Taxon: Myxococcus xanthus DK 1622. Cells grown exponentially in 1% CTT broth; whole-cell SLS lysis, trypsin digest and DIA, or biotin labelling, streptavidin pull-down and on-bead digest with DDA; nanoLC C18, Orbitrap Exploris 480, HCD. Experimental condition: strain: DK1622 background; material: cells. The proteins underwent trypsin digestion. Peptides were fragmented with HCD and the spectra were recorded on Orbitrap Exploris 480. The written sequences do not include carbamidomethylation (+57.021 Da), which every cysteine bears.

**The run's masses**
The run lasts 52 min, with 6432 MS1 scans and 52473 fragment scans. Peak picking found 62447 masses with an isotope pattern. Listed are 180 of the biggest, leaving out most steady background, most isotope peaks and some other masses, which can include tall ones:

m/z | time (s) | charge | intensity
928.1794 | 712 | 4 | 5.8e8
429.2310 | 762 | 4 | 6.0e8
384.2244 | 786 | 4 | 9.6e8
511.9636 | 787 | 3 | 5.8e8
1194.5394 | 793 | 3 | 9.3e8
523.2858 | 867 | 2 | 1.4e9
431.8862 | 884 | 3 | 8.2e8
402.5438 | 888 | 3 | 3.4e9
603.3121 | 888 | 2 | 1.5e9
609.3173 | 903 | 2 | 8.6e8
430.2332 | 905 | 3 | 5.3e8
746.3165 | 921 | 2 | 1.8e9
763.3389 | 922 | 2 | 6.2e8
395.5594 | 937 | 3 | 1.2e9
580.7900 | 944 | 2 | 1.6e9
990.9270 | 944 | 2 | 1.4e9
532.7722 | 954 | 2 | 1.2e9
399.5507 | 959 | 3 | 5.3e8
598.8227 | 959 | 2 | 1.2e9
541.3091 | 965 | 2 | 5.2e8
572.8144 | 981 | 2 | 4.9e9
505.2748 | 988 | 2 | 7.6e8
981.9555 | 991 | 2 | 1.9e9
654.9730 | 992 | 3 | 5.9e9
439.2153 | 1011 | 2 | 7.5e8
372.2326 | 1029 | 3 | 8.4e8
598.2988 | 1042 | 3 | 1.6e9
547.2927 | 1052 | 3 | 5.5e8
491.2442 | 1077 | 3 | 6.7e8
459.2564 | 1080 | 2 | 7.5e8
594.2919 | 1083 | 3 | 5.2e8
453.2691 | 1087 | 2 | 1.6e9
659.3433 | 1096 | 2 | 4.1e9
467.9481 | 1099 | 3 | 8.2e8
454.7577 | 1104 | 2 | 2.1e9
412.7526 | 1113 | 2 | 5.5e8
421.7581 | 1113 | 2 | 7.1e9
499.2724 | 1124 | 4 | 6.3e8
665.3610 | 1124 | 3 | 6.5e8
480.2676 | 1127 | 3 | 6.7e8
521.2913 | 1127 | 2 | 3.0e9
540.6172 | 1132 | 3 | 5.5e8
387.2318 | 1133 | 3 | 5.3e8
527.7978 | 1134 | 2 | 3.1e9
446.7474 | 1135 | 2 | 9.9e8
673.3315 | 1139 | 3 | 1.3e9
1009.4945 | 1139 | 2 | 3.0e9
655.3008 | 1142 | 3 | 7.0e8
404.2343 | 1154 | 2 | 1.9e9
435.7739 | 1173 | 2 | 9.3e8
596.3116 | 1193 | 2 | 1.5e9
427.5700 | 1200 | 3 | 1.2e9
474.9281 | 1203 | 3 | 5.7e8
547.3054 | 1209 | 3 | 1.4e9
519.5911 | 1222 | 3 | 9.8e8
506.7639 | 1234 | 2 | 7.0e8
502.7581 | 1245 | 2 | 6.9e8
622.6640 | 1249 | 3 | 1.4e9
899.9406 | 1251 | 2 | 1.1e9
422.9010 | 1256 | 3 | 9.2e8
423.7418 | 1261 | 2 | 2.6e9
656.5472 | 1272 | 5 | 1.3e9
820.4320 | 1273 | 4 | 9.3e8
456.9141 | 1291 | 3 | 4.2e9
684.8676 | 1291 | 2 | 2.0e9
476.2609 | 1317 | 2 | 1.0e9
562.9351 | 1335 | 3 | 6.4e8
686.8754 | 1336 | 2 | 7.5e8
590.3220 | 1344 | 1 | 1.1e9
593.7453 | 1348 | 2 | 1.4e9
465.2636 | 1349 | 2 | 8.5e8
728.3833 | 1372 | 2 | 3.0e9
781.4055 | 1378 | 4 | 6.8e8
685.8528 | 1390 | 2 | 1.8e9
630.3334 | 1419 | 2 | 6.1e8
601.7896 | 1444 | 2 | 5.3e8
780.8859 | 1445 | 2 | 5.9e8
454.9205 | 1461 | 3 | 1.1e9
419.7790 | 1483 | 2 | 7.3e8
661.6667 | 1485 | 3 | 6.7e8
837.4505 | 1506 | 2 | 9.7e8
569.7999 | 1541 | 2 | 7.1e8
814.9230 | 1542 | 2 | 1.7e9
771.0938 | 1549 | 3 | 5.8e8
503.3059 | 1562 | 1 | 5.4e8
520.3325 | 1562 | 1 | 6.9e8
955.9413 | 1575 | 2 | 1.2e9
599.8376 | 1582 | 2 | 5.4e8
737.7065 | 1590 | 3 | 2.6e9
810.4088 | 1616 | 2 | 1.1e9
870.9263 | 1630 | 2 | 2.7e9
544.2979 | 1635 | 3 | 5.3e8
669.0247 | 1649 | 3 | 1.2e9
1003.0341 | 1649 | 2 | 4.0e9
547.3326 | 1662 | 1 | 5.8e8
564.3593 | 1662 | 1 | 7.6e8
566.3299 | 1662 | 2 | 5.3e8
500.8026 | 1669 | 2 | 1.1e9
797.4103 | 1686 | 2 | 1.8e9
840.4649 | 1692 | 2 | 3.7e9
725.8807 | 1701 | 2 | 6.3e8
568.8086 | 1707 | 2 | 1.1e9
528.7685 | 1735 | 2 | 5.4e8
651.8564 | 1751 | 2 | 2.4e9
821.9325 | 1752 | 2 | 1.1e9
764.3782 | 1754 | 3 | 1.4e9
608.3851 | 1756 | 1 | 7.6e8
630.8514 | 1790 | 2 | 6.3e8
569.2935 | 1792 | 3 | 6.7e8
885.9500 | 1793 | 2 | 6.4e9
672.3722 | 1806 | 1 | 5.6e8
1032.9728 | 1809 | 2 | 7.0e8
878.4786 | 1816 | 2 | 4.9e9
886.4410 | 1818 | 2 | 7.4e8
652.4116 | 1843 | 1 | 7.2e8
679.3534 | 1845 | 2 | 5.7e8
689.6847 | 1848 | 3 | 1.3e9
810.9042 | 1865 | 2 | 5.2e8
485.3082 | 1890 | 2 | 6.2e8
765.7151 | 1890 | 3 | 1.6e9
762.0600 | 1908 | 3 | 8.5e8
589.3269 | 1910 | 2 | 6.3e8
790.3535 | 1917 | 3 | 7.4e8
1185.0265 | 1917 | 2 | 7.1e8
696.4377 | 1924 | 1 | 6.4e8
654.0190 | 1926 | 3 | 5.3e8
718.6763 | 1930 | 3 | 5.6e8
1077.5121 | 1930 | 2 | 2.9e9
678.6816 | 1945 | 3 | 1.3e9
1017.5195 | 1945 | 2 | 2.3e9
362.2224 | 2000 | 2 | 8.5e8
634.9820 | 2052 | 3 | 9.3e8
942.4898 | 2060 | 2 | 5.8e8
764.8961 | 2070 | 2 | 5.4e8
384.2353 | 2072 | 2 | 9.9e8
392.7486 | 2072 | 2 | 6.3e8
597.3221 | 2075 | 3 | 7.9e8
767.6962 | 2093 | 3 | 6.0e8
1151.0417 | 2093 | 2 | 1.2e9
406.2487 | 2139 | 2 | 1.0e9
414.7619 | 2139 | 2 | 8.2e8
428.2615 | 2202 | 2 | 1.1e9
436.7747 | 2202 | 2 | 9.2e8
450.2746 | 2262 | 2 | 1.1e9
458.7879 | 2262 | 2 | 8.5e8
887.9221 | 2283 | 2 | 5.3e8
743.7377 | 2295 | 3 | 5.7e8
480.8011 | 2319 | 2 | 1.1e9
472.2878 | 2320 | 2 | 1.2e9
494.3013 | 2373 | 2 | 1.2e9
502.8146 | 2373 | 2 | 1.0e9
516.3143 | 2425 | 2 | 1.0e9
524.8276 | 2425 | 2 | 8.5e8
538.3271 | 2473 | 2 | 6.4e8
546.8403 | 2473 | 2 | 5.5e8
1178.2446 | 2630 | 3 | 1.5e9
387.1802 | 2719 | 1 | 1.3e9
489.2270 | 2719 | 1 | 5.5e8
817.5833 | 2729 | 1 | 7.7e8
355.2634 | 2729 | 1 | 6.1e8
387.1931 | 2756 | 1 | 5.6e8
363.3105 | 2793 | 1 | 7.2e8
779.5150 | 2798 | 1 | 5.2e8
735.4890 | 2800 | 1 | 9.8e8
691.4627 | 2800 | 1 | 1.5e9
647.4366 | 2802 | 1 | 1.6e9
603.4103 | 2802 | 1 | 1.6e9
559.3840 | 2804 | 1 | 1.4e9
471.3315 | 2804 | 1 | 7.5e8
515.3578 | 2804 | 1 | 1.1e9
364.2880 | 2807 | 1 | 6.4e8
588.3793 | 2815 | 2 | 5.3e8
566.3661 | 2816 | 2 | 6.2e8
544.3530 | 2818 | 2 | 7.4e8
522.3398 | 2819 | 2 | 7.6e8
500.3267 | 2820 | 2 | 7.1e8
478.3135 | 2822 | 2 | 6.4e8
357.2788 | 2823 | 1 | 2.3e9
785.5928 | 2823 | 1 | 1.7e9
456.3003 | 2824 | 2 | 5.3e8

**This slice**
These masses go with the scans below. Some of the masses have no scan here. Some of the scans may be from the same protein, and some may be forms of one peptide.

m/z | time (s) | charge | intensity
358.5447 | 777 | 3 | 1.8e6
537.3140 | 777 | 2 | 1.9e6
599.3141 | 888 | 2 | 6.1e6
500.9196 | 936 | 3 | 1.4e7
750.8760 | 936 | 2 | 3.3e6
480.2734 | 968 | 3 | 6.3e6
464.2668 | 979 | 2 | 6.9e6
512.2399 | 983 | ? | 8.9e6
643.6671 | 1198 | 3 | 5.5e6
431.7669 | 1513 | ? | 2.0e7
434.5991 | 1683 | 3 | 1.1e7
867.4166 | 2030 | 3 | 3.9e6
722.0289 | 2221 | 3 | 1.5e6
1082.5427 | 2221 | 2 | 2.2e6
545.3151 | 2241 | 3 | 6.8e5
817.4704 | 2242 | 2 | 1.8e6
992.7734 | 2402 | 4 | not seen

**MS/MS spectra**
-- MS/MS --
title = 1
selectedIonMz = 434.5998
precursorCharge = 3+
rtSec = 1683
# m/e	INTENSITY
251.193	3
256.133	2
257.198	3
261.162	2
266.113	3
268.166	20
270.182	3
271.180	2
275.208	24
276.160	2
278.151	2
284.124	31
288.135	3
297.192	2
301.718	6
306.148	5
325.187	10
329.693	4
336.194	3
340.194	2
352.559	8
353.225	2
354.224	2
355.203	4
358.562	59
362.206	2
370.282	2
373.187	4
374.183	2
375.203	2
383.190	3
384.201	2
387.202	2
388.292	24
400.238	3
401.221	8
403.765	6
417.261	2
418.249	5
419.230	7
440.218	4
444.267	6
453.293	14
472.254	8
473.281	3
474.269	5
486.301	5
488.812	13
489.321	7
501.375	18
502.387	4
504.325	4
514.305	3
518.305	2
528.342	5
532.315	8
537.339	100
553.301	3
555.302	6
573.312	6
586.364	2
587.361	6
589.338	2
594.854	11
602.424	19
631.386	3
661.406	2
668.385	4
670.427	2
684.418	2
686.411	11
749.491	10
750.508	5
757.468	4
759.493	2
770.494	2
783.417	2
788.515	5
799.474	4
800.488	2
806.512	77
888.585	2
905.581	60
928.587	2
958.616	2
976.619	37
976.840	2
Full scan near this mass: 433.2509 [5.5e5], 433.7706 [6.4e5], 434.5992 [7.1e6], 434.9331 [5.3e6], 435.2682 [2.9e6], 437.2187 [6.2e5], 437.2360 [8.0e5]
Annotation:
537.339	y10++
806.512	y7+
905.581	y8+
358.562	y10+++
976.619	y9+
284.124	int. DPA
388.292	y3+
275.208	y2+
268.166	int. PAV
602.424	y5+
501.375	y4+
453.293	y8++
488.812	y9++
594.854	y11++
749.491	y6+
325.187	int. PAVG
472.254	int. PAVGF
419.230	int. GFTL
301.718	y5++
403.765	y7++
257.198	y2-H2O+
251.193	y4++
553.301	b6+
383.190	int. DPAV
362.206	int. FTL
958.616	y9-H2O+
370.282	y3-H2O+
375.203	int. AVGF
First choice: IDPAVGFTLLKK
Confidence: 99%
Competing matches: n/a
From: thymidine phosphorylase (pdp, Q1D0H5)

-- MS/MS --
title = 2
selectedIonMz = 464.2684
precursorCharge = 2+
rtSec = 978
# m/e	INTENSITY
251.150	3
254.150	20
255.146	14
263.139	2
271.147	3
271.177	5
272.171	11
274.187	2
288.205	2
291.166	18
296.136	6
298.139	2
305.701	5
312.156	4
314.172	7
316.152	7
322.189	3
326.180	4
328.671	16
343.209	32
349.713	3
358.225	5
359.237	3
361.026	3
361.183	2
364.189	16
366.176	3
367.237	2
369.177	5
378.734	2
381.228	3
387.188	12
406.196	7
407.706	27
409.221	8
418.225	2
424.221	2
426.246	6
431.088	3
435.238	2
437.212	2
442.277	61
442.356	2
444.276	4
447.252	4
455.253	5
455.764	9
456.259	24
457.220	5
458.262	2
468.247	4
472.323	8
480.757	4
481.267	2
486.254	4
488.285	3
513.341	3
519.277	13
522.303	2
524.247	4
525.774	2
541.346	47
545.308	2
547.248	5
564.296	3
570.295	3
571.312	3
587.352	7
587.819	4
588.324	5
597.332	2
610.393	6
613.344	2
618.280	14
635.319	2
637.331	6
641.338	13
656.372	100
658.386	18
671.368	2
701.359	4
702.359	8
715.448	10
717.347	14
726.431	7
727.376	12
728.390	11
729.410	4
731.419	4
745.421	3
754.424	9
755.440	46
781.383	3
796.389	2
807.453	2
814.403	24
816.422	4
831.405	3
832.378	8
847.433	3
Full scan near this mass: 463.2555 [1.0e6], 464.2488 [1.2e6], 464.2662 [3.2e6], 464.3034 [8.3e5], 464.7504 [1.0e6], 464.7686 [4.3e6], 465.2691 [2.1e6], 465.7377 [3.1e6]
Annotation:
442.277	y4+
541.346	y5+
755.440	y7+
343.209	y3+
254.150	b3-H2O+
255.146	y2-NH3+
387.188	b4+
272.171	y2+
314.172	int. VDV
316.152	int. TVD
271.177	y5++
369.177	b4-H2O+
326.180	y3-NH3+
486.254	b5+
468.247	b5-H2O+
458.262	a5+
298.139	int. TVD-H2O
367.237	int. VVAP
First choice: ATVDVVAPR
Confidence: 99%
Competing matches: n/a
From: thymidine phosphorylase (pdp, Q1D0H5)

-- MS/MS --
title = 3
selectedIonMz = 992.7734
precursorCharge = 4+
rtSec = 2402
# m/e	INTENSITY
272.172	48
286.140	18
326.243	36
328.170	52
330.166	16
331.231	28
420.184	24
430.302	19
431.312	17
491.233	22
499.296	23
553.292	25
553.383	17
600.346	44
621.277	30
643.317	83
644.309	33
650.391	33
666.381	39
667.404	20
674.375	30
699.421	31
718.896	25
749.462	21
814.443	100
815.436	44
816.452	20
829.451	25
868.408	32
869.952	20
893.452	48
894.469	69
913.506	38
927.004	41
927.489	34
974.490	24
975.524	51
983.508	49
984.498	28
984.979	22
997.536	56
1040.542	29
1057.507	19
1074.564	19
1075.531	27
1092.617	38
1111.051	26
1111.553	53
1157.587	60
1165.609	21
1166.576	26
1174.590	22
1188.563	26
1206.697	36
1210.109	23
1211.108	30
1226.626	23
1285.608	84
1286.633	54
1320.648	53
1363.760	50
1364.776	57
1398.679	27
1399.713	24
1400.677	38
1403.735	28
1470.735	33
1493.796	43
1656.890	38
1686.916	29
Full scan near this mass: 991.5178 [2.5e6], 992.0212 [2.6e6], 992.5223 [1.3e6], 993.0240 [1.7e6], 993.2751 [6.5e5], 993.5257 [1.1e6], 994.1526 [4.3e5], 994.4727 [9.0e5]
Annotation:
814.443	y7+
1285.608	y11+
643.317	y11++
997.536	b11+
272.172	y2+
600.346	y5+
913.506	y8+
326.243	b3+
699.421	y6+
1188.563	y10+
1210.109	y23++
499.296	y4+
1174.590	y22++
667.404	b8+
First choice: VLLVGAGGLGCPASLALAQAGVGHLTLADPDCVDVTNLPR
Confidence: 90%
Competing matches: n/a
From: ThiFdomain/MoeZ/MoeB domain protein (MXAN_4069, Q1D526)
Further peaks fit a co-eluting peptide: MPVYEGTLDNIVGYVIAK/2 at m/z 991.52, with b3+ 328.170, y3+ 331.231, y4+ 430.302, b4+ 491.233, y6+ 650.391

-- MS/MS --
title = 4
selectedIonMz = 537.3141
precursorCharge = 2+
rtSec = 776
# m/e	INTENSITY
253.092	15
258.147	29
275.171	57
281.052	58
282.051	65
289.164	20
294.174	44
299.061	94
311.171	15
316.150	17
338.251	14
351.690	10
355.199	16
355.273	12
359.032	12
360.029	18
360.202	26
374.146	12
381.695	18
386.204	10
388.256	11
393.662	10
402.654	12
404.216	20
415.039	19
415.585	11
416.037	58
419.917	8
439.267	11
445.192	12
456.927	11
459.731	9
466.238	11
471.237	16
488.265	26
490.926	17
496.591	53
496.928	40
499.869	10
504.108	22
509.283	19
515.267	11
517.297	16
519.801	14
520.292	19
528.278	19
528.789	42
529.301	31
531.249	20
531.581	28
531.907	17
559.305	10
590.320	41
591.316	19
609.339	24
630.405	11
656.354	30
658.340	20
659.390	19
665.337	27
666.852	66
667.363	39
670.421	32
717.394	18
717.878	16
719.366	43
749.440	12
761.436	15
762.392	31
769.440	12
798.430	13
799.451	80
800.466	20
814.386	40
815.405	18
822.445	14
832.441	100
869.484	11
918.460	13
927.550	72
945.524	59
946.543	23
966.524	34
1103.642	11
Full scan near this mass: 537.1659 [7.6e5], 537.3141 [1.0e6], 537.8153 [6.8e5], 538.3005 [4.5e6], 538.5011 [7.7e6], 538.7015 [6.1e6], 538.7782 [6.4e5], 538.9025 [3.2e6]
Annotation:
832.441	y7+
799.451	b7+
927.550	b8+
945.524	y8+
275.171	y2+
719.366	y6+
590.320	y5+
670.421	b6+
258.147	y2-NH3+
404.216	y3+
815.405	y7-NH3+
316.150	int. ESV
445.192	int. ESVE
355.273	b3+
386.204	y3-H2O+
First choice: KLLESVEKQ
Confidence: 99%
Competing matches: n/a
From: Uncharacterized protein (MXAN_7038, Q1CWS2)

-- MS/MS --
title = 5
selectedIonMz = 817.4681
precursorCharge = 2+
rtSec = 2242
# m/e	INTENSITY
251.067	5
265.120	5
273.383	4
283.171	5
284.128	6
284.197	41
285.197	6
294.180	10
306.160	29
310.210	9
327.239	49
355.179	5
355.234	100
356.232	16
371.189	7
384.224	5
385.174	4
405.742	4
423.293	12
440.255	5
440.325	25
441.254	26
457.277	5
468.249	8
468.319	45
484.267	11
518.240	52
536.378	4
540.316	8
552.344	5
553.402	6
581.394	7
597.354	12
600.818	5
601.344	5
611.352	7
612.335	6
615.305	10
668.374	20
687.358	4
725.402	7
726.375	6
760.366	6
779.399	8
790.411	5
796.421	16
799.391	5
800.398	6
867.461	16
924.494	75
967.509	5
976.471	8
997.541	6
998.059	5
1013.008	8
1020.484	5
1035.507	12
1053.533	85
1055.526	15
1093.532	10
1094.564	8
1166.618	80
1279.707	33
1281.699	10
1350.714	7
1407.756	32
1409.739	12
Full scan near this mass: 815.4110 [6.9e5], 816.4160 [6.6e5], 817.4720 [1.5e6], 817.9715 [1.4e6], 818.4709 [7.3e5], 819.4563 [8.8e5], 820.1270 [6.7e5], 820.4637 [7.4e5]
Annotation:
355.234	b4+
1053.533	y10+
1166.618	y11+
924.494	y9+
327.239	a4+
468.319	b5+
284.197	b3+
1279.707	y12+
1407.756	y14+
441.254	y3+
440.325	a5+
668.374	y6+
867.461	y8+
796.421	y7+
1035.507	y10-H2O+
294.180	y2+
540.316	y4+
779.399	y7-NH3+
611.352	y5+
581.394	b6+
371.189	int. IEGA
553.402	a6+
First choice: LLGAIIEGAQGAVFFK
Confidence: 99%
Competing matches: n/a
From: Uncharacterized protein (MXAN_7038, Q1CWS2)

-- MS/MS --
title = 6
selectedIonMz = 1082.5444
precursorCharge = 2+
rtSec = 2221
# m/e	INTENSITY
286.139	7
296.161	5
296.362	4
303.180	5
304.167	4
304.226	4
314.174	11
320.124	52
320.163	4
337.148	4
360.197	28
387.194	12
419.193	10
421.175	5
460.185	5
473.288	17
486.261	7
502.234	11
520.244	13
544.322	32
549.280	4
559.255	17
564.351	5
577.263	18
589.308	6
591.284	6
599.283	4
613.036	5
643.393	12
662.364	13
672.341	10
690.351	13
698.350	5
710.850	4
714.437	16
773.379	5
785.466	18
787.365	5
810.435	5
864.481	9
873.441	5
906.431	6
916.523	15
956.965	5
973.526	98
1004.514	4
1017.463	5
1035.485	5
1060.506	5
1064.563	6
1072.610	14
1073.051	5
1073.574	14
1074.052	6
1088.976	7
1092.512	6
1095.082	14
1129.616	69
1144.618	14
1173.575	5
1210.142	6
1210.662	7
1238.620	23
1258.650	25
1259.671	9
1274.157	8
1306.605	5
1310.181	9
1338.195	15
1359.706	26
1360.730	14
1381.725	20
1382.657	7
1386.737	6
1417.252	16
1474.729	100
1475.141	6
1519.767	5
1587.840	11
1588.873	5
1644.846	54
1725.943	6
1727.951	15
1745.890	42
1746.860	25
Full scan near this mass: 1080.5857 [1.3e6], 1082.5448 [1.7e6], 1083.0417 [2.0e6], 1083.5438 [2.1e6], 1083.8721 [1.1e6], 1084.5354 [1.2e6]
Annotation:
1474.729	y16+
973.526	y11+
1129.616	y13+
1644.846	y18+
320.124	b3+
1745.890	y19+
544.322	y6+
360.197	y4+
1359.706	y15+
1258.650	y14+
577.263	b6+
785.466	y9+
559.255	b6-H2O+
473.288	y5+
714.437	y8+
1072.610	y12+
520.244	b5+
690.351	b7+
643.393	y7+
1587.840	y17+
502.234	b5-H2O+
419.193	b4+
672.341	b7-H2O+
286.139	int. GID
906.431	b9+
787.365	b8-H2O+
1017.463	b10-H2O+
303.180	y3+
873.441	y19++
304.167	int. GFV
First choice: DGFVTGIDTEGVGMAAVALGAGR
Confidence: 90%
Competing matches: n/a
From: thymidine phosphorylase (pdp, Q1D0H5)

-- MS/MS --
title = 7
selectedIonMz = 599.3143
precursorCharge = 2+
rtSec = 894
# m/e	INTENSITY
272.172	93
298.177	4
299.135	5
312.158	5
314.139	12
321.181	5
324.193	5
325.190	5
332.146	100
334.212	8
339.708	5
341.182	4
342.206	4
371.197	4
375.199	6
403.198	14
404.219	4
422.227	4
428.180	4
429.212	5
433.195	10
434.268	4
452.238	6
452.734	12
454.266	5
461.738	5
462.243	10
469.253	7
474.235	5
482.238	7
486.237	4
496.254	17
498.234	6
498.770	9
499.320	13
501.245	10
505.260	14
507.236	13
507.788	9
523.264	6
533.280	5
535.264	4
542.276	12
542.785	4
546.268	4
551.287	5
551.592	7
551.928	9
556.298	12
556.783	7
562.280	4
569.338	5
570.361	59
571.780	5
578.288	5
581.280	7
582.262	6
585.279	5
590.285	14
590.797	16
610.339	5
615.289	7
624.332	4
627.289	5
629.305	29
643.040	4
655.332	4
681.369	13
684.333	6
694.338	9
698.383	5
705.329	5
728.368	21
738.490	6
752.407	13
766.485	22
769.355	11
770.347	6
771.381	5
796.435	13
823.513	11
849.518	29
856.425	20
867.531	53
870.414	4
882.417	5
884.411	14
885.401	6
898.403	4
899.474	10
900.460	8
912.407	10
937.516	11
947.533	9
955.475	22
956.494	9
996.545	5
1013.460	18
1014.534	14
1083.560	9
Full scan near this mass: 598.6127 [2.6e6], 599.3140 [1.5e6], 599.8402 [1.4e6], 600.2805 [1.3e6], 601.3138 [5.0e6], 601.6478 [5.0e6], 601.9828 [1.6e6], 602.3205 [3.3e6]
Annotation:
272.172	y2+
629.305	y6+
728.368	y7+
856.425	y8+
590.797	prec-NH3++
501.245	y5+
469.253	y9-H2O++
324.193	b3-H2O+
569.338	b5+
342.206	b3+
First choice: EIVQVQGGDPR
Confidence: 98%
Competing matches: n/a
From: thymidine phosphorylase (pdp, Q1D0H5)

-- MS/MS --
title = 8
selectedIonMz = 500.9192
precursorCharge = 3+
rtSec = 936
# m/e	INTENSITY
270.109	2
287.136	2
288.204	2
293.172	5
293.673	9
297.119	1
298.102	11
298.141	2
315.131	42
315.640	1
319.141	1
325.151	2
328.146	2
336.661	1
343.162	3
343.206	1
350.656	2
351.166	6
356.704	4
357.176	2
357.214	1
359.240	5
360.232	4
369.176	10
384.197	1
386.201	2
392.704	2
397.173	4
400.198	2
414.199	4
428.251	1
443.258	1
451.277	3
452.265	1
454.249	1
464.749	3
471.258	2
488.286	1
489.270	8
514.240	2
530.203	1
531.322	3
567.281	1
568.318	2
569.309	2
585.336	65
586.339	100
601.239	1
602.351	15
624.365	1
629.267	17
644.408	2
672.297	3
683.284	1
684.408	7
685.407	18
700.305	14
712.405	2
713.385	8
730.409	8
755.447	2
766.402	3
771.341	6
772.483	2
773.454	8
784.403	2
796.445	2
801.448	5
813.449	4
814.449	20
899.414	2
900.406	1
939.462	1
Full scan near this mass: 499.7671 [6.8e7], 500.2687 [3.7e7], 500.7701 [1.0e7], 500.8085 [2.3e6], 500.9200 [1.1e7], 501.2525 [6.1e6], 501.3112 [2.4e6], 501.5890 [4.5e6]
Annotation:
629.267	b5+
602.351	y5+
700.305	b6+
713.385	y6-NH3+
489.270	y4+
730.409	y6+
771.341	b7+
801.448	y7+
356.704	y6-H2O++
343.162	int. ENV
471.258	y4-H2O+
350.656	b6++
400.198	b3+
514.240	b4+
712.405	y6-H2O+
357.176	int. LEN
325.151	int. ENV-H2O
683.284	b6-NH3+
First choice: VHYNDAAQLENVK
Confidence: 99%
Competing matches: n/a
From: thymidine phosphorylase (pdp, Q1D0H5)
Further peaks fit a co-eluting peptide: ANEVPEAIR/2 at m/z 499.77, with y2+ 288.204, b3+ 315.131, y3+ 359.240, b4+ 414.199, y4+ 488.286, y5+ 585.336, y6+ 684.408, y7+ 813.449

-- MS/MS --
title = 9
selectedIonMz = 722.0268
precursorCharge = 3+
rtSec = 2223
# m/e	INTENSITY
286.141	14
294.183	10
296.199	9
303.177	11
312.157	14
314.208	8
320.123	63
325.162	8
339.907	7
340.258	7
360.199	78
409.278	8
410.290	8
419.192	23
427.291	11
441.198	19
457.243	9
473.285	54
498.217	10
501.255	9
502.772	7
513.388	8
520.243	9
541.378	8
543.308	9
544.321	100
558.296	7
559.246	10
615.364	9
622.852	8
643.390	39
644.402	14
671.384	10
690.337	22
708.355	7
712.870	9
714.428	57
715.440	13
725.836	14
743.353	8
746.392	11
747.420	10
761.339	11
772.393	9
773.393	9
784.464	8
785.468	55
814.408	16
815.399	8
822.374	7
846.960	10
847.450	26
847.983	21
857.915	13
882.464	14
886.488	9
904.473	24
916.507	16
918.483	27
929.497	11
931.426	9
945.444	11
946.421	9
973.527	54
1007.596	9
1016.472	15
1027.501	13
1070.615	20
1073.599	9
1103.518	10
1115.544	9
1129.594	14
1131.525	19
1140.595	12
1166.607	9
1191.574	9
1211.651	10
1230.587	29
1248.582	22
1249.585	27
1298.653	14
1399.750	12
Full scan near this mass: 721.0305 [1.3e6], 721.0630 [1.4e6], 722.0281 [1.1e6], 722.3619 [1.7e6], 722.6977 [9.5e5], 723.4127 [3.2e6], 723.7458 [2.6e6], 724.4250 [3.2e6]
The same neutral mass as scan 6, in a different charge state and at about the same time. Recurring here: that scan's y4+, y5+, y6+, y7+, y8+, y9+, y11+ and y13+.
Annotation:
544.321	y6+
360.199	y4+
320.123	b3+
714.428	y8+
785.468	y9+
973.527	y11+
473.285	y5+
643.390	y7+
1230.587	b13-H2O+
1249.585	b13+ 13C
419.192	b4+
1248.582	b13+
690.337	b7+
814.408	y18-NH3++
916.507	y10+
286.141	int. GID
1129.594	y13+
303.177	y3+
559.246	b6-H2O+
520.243	b5+
1191.574	b12+
First choice: DGFVTGIDTEGVGMAAVALGAGR
Confidence: 99%
Competing matches: n/a
From: thymidine phosphorylase (pdp, Q1D0H5)

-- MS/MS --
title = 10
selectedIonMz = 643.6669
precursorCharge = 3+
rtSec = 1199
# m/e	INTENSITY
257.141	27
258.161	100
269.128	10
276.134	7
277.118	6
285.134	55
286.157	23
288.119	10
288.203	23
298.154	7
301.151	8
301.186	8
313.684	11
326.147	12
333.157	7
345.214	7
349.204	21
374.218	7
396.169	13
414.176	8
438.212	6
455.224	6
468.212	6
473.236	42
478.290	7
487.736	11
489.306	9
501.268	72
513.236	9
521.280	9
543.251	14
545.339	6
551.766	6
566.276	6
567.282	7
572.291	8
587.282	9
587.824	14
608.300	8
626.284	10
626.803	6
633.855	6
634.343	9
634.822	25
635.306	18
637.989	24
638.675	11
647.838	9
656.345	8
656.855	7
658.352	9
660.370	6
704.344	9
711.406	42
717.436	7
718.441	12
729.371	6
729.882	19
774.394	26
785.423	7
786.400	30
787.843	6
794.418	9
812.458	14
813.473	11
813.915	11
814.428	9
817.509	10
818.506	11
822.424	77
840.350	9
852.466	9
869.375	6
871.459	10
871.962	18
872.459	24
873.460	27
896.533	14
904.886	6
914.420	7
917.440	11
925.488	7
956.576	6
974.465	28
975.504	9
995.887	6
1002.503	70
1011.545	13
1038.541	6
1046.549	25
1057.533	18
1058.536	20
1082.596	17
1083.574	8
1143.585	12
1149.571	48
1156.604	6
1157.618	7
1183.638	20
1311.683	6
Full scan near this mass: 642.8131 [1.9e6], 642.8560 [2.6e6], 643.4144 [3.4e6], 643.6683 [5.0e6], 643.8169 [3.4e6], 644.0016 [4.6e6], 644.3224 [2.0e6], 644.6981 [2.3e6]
Annotation:
258.161	a2+
822.424	y15++
501.268	y4+
711.406	y6+
872.459	y16++ 13C
637.989	prec-NH3+++
286.157	b2+
1183.638	y11+
729.882	y13++
871.962	y16++
1082.596	y10+
896.533	y8+
1011.545	y9+
813.915	y15-NH3++
288.119	int. TAD
647.838	y12-NH3++
656.345	y12++
333.157	int. GQF
1311.683	y12+
First choice: WVGQFQTADGKPIPQEK
Confidence: 99%
Competing matches: n/a
From: Uncharacterized protein (MXAN_7038, Q1CWS2)
Further peaks fit a co-eluting peptide: HFEVSMVRPNA/2 at m/z 643.82, with b2+ 285.134, y3+ 301.151, b3+ 414.176, y7+ 774.394, y8+ 873.460, y9+ 1002.503, y10+ 1149.571

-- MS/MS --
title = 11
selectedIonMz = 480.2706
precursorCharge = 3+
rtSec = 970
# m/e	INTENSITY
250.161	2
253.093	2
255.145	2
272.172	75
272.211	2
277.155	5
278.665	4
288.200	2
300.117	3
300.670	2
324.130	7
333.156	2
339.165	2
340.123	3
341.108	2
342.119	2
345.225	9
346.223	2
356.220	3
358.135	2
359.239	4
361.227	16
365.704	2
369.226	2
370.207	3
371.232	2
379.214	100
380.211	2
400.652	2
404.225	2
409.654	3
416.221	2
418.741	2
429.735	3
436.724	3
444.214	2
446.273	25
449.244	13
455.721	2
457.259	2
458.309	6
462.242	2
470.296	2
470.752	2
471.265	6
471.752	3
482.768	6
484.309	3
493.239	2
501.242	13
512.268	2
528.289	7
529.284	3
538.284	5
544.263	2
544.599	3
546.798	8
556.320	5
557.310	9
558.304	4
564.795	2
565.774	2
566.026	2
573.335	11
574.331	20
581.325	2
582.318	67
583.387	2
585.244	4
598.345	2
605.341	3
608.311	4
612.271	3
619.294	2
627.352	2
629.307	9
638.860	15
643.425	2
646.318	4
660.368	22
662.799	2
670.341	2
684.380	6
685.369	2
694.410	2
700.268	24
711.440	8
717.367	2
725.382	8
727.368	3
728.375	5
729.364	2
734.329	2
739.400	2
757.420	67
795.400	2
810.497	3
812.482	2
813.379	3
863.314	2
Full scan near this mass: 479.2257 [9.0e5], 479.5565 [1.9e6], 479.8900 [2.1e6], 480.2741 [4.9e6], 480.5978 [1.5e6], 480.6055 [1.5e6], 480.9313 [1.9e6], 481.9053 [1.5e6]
Against scan 7, the neutral mass is about 241.18 Da heavier. Recurring here: scan 7's y2+, y5+, y6+ and y7+. Moved by the same mass: scan 7's b3+ to 583.387 (b5+ here), b5+ to 810.497 (b7+ here).
Annotation:
272.172	y2+
501.242	y5+
629.307	y6+
711.440	b6+
728.375	y7+
810.497	b7+
484.309	b4+
612.271	y6-NH3+
356.220	b6++
583.387	b5+
255.145	y2-NH3+
694.410	b6-NH3+
371.232	b3+
444.214	y4+
First choice: LKEIVQVQGGDPR
Confidence: 99%
Competing matches: n/a
From: thymidine phosphorylase (pdp, Q1D0H5)

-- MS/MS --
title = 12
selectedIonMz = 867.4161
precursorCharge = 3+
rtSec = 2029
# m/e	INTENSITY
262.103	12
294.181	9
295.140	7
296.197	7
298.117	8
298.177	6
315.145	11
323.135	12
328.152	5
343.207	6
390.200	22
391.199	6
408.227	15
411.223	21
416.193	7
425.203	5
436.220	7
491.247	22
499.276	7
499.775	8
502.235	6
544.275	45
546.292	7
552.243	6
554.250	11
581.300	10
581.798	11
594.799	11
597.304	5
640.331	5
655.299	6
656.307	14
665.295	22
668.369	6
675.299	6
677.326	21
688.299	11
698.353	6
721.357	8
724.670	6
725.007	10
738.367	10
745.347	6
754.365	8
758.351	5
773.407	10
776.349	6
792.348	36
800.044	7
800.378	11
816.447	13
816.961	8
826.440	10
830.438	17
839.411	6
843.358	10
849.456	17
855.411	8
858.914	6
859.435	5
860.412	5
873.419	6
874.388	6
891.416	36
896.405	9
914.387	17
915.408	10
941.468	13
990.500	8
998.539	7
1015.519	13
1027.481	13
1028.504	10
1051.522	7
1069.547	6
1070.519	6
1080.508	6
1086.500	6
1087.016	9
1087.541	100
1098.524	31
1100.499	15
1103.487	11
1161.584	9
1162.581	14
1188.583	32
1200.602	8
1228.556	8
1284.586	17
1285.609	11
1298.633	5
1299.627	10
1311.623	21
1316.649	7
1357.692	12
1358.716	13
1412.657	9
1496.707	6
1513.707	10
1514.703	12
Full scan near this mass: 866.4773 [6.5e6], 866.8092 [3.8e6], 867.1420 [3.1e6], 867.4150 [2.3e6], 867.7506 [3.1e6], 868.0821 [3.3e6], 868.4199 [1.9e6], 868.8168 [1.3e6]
Annotation:
830.438	y9+
941.468	y10-NH3+
1015.519	y11+
1200.602	y13+
546.292	y5+
First choice: GDTEGAELAVFYFGQGQGGAVDANVK
Confidence: 60%
Competing matches: something else (40%)
From: Uncharacterized protein (MXAN_7038, Q1CWS2), if the peptide is right

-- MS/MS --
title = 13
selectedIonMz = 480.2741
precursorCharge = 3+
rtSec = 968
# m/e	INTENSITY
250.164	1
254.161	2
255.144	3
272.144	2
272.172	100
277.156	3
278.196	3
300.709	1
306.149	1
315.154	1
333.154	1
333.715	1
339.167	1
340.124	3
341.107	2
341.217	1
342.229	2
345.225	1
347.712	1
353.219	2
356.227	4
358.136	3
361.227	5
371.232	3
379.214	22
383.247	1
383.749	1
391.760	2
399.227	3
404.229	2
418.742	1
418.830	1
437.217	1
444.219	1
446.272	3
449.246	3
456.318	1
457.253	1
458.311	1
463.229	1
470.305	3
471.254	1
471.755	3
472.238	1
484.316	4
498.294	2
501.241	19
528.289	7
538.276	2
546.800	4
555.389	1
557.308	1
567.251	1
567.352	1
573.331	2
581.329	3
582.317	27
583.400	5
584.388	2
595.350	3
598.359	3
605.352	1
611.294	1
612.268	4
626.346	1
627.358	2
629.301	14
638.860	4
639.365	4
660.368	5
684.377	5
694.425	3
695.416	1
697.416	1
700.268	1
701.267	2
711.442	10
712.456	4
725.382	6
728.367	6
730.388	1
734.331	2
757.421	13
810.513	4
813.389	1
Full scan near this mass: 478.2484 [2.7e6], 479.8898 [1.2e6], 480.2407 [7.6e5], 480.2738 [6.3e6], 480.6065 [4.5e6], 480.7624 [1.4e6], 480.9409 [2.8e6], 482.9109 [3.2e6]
The same precursor as scan 11 and at about the same time. Recurring here: that scan's b6+, b6++, b7+, y2+, y4+, y5+, y6+ and y7+.
Annotation:
272.172	y2+
501.241	y5+
629.301	y6+
711.442	b6+
728.367	y7+
484.316	b4+
356.227	b6++
612.268	y6-NH3+
810.513	b7+
255.144	y2-NH3+
371.232	b3+
694.425	b6-NH3+
358.136	int. QGGD
498.294	b9++
353.219	b3-H2O+
254.161	y2-H2O+
315.154	y6++
611.294	y6-H2O+
456.318	a4+
347.712	b6-NH3++
306.149	y6-H2O++
341.217	int. IVQ
444.219	y4+
First choice: LKEIVQVQGGDPR
Confidence: 99%
Competing matches: n/a
From: thymidine phosphorylase (pdp, Q1D0H5)

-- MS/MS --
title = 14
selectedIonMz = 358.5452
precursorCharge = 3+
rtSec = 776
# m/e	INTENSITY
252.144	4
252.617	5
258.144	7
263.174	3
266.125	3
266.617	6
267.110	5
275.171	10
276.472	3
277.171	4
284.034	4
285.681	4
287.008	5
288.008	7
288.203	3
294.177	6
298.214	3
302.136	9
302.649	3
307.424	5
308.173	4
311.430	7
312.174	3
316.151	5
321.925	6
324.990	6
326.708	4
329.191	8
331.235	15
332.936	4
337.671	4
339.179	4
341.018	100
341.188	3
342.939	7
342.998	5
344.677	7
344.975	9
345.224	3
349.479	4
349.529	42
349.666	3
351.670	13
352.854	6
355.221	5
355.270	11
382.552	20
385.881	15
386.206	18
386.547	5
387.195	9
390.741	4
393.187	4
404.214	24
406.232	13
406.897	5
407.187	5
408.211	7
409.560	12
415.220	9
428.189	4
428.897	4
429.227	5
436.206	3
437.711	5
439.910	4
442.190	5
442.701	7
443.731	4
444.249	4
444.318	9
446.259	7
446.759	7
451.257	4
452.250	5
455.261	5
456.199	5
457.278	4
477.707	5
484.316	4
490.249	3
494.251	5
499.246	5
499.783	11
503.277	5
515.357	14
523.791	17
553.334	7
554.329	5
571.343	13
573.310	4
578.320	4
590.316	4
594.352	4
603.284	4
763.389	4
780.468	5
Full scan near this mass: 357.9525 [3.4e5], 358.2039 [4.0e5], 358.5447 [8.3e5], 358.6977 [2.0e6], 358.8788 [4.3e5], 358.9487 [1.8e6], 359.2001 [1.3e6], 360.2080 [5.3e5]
The same neutral mass as scan 4, in a different charge state and at about the same time. The peaks in common include that scan's b3+, y2+, y3+ and y5+.
Annotation:
404.214	y3+
386.206	y3-H2O+
351.670	y6-NH3++
571.343	b5+
355.270	b3+
275.171	y2+
258.144	y2-NH3+
553.334	b5-H2O+
408.211	y7-NH3++
503.277	y4+
277.171	b5-H2O++
590.316	y5+
252.144	y4++
484.316	b4+
326.708	b6-H2O++
First choice: KLLESVEKQ
Confidence: 99%
Competing matches: n/a
From: Uncharacterized protein (MXAN_7038, Q1CWS2)
Further peaks fit a co-eluting peptide: NTAVHEAGHALLAK/4 at m/z 358.70, with y3+ 331.235, y4+ 444.318, y5+ 515.357, y8+ 780.468

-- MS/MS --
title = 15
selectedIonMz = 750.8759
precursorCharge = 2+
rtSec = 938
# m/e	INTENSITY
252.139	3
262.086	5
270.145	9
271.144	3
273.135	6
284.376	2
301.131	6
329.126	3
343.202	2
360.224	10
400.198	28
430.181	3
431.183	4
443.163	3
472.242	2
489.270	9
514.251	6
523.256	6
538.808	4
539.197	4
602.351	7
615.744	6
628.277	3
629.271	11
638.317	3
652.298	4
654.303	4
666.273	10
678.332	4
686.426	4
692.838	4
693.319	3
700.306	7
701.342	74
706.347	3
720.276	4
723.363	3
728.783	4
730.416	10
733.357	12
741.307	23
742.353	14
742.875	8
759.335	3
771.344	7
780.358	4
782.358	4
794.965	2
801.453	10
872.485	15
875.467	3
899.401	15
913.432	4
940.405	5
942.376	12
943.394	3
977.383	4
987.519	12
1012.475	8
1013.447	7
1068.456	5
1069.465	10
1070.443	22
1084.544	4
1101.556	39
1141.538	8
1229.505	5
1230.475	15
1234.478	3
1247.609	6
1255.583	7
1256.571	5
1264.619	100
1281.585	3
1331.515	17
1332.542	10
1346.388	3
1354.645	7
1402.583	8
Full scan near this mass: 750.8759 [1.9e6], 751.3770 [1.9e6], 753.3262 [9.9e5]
Same neutral mass as scan 8, at another charge and at about the same time. Recurring here: that scan's b4+, b5+, b6+, b7+, y4+, y5+, y6+ and y7+.
Annotation:
1264.619	y11+
701.342	y12++
1101.556	y10+
400.198	b3+
899.401	b8+
872.485	y8+
742.353	prec-NH3++
987.519	y9+
629.271	b5+
360.224	y3+
730.416	y6+
801.453	y7+
489.270	y4+
1012.475	b9+
1141.538	b10+
1255.583	b11+
602.351	y5+
1354.645	b12+
771.344	b7+
700.306	b6+
273.135	int. HY-CO
301.131	int. HY
514.251	b4+
1247.609	y11-NH3+
692.838	y12-NH3++
1084.544	y10-NH3+
472.242	y4-NH3+
343.202	y3-NH3+
First choice: VHYNDAAQLENVK
Confidence: 99%
Competing matches: n/a
From: thymidine phosphorylase (pdp, Q1D0H5)

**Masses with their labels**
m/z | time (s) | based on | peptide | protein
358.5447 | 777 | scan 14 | KLLESVEKQ | Uncharacterized protein (Q1CWS2)
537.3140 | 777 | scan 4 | KLLESVEKQ | Uncharacterized protein (Q1CWS2)
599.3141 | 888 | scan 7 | EIVQVQGGDPR | pdp
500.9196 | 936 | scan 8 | VHYNDAAQLENVK | pdp
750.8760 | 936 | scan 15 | VHYNDAAQLENVK | pdp
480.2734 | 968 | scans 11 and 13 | LKEIVQVQGGDPR | pdp
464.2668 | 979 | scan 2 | ATVDVVAPR | pdp
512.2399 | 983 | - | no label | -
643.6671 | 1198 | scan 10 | WVGQFQTADGKPIPQEK | Uncharacterized protein (Q1CWS2)
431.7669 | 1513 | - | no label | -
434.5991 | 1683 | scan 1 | IDPAVGFTLLKK | pdp
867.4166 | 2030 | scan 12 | GDTEGAELAVFYFGQGQGGAVDANVK (uncertain) | Uncharacterized protein (Q1CWS2), if the peptide is right
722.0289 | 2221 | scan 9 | DGFVTGIDTEGVGMAAVALGAGR | pdp
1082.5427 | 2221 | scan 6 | DGFVTGIDTEGVGMAAVALGAGR | pdp
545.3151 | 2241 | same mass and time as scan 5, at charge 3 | LLGAIIEGAQGAVFFK | Uncharacterized protein (Q1CWS2)
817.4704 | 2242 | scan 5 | LLGAIIEGAQGAVFFK | Uncharacterized protein (Q1CWS2)
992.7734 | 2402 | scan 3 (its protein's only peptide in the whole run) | VLLVGAGGLGCPASLALAQAGVGHLTLADPDCVDVTNLPR | ThiFdomain/MoeZ/MoeB domain protein (Q1D526) (rests on one peptide)

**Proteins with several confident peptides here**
- Scans 1, 2, 6, 7, 8, 9, 11, 13 and 15: 6 peptides of thymidine phosphorylase (pdp, Q1D0H5). These scans cover residues 309-321, 334-365, 372-383 and 397-409 of its 434 residues.
- Scans 4, 5, 10 and 14: 3 peptides of Uncharacterized protein (MXAN_7038, Q1CWS2). These scans cover residues 134-150, 190-205 and 222-230 of its 230 residues. Scan 12 may belong here too.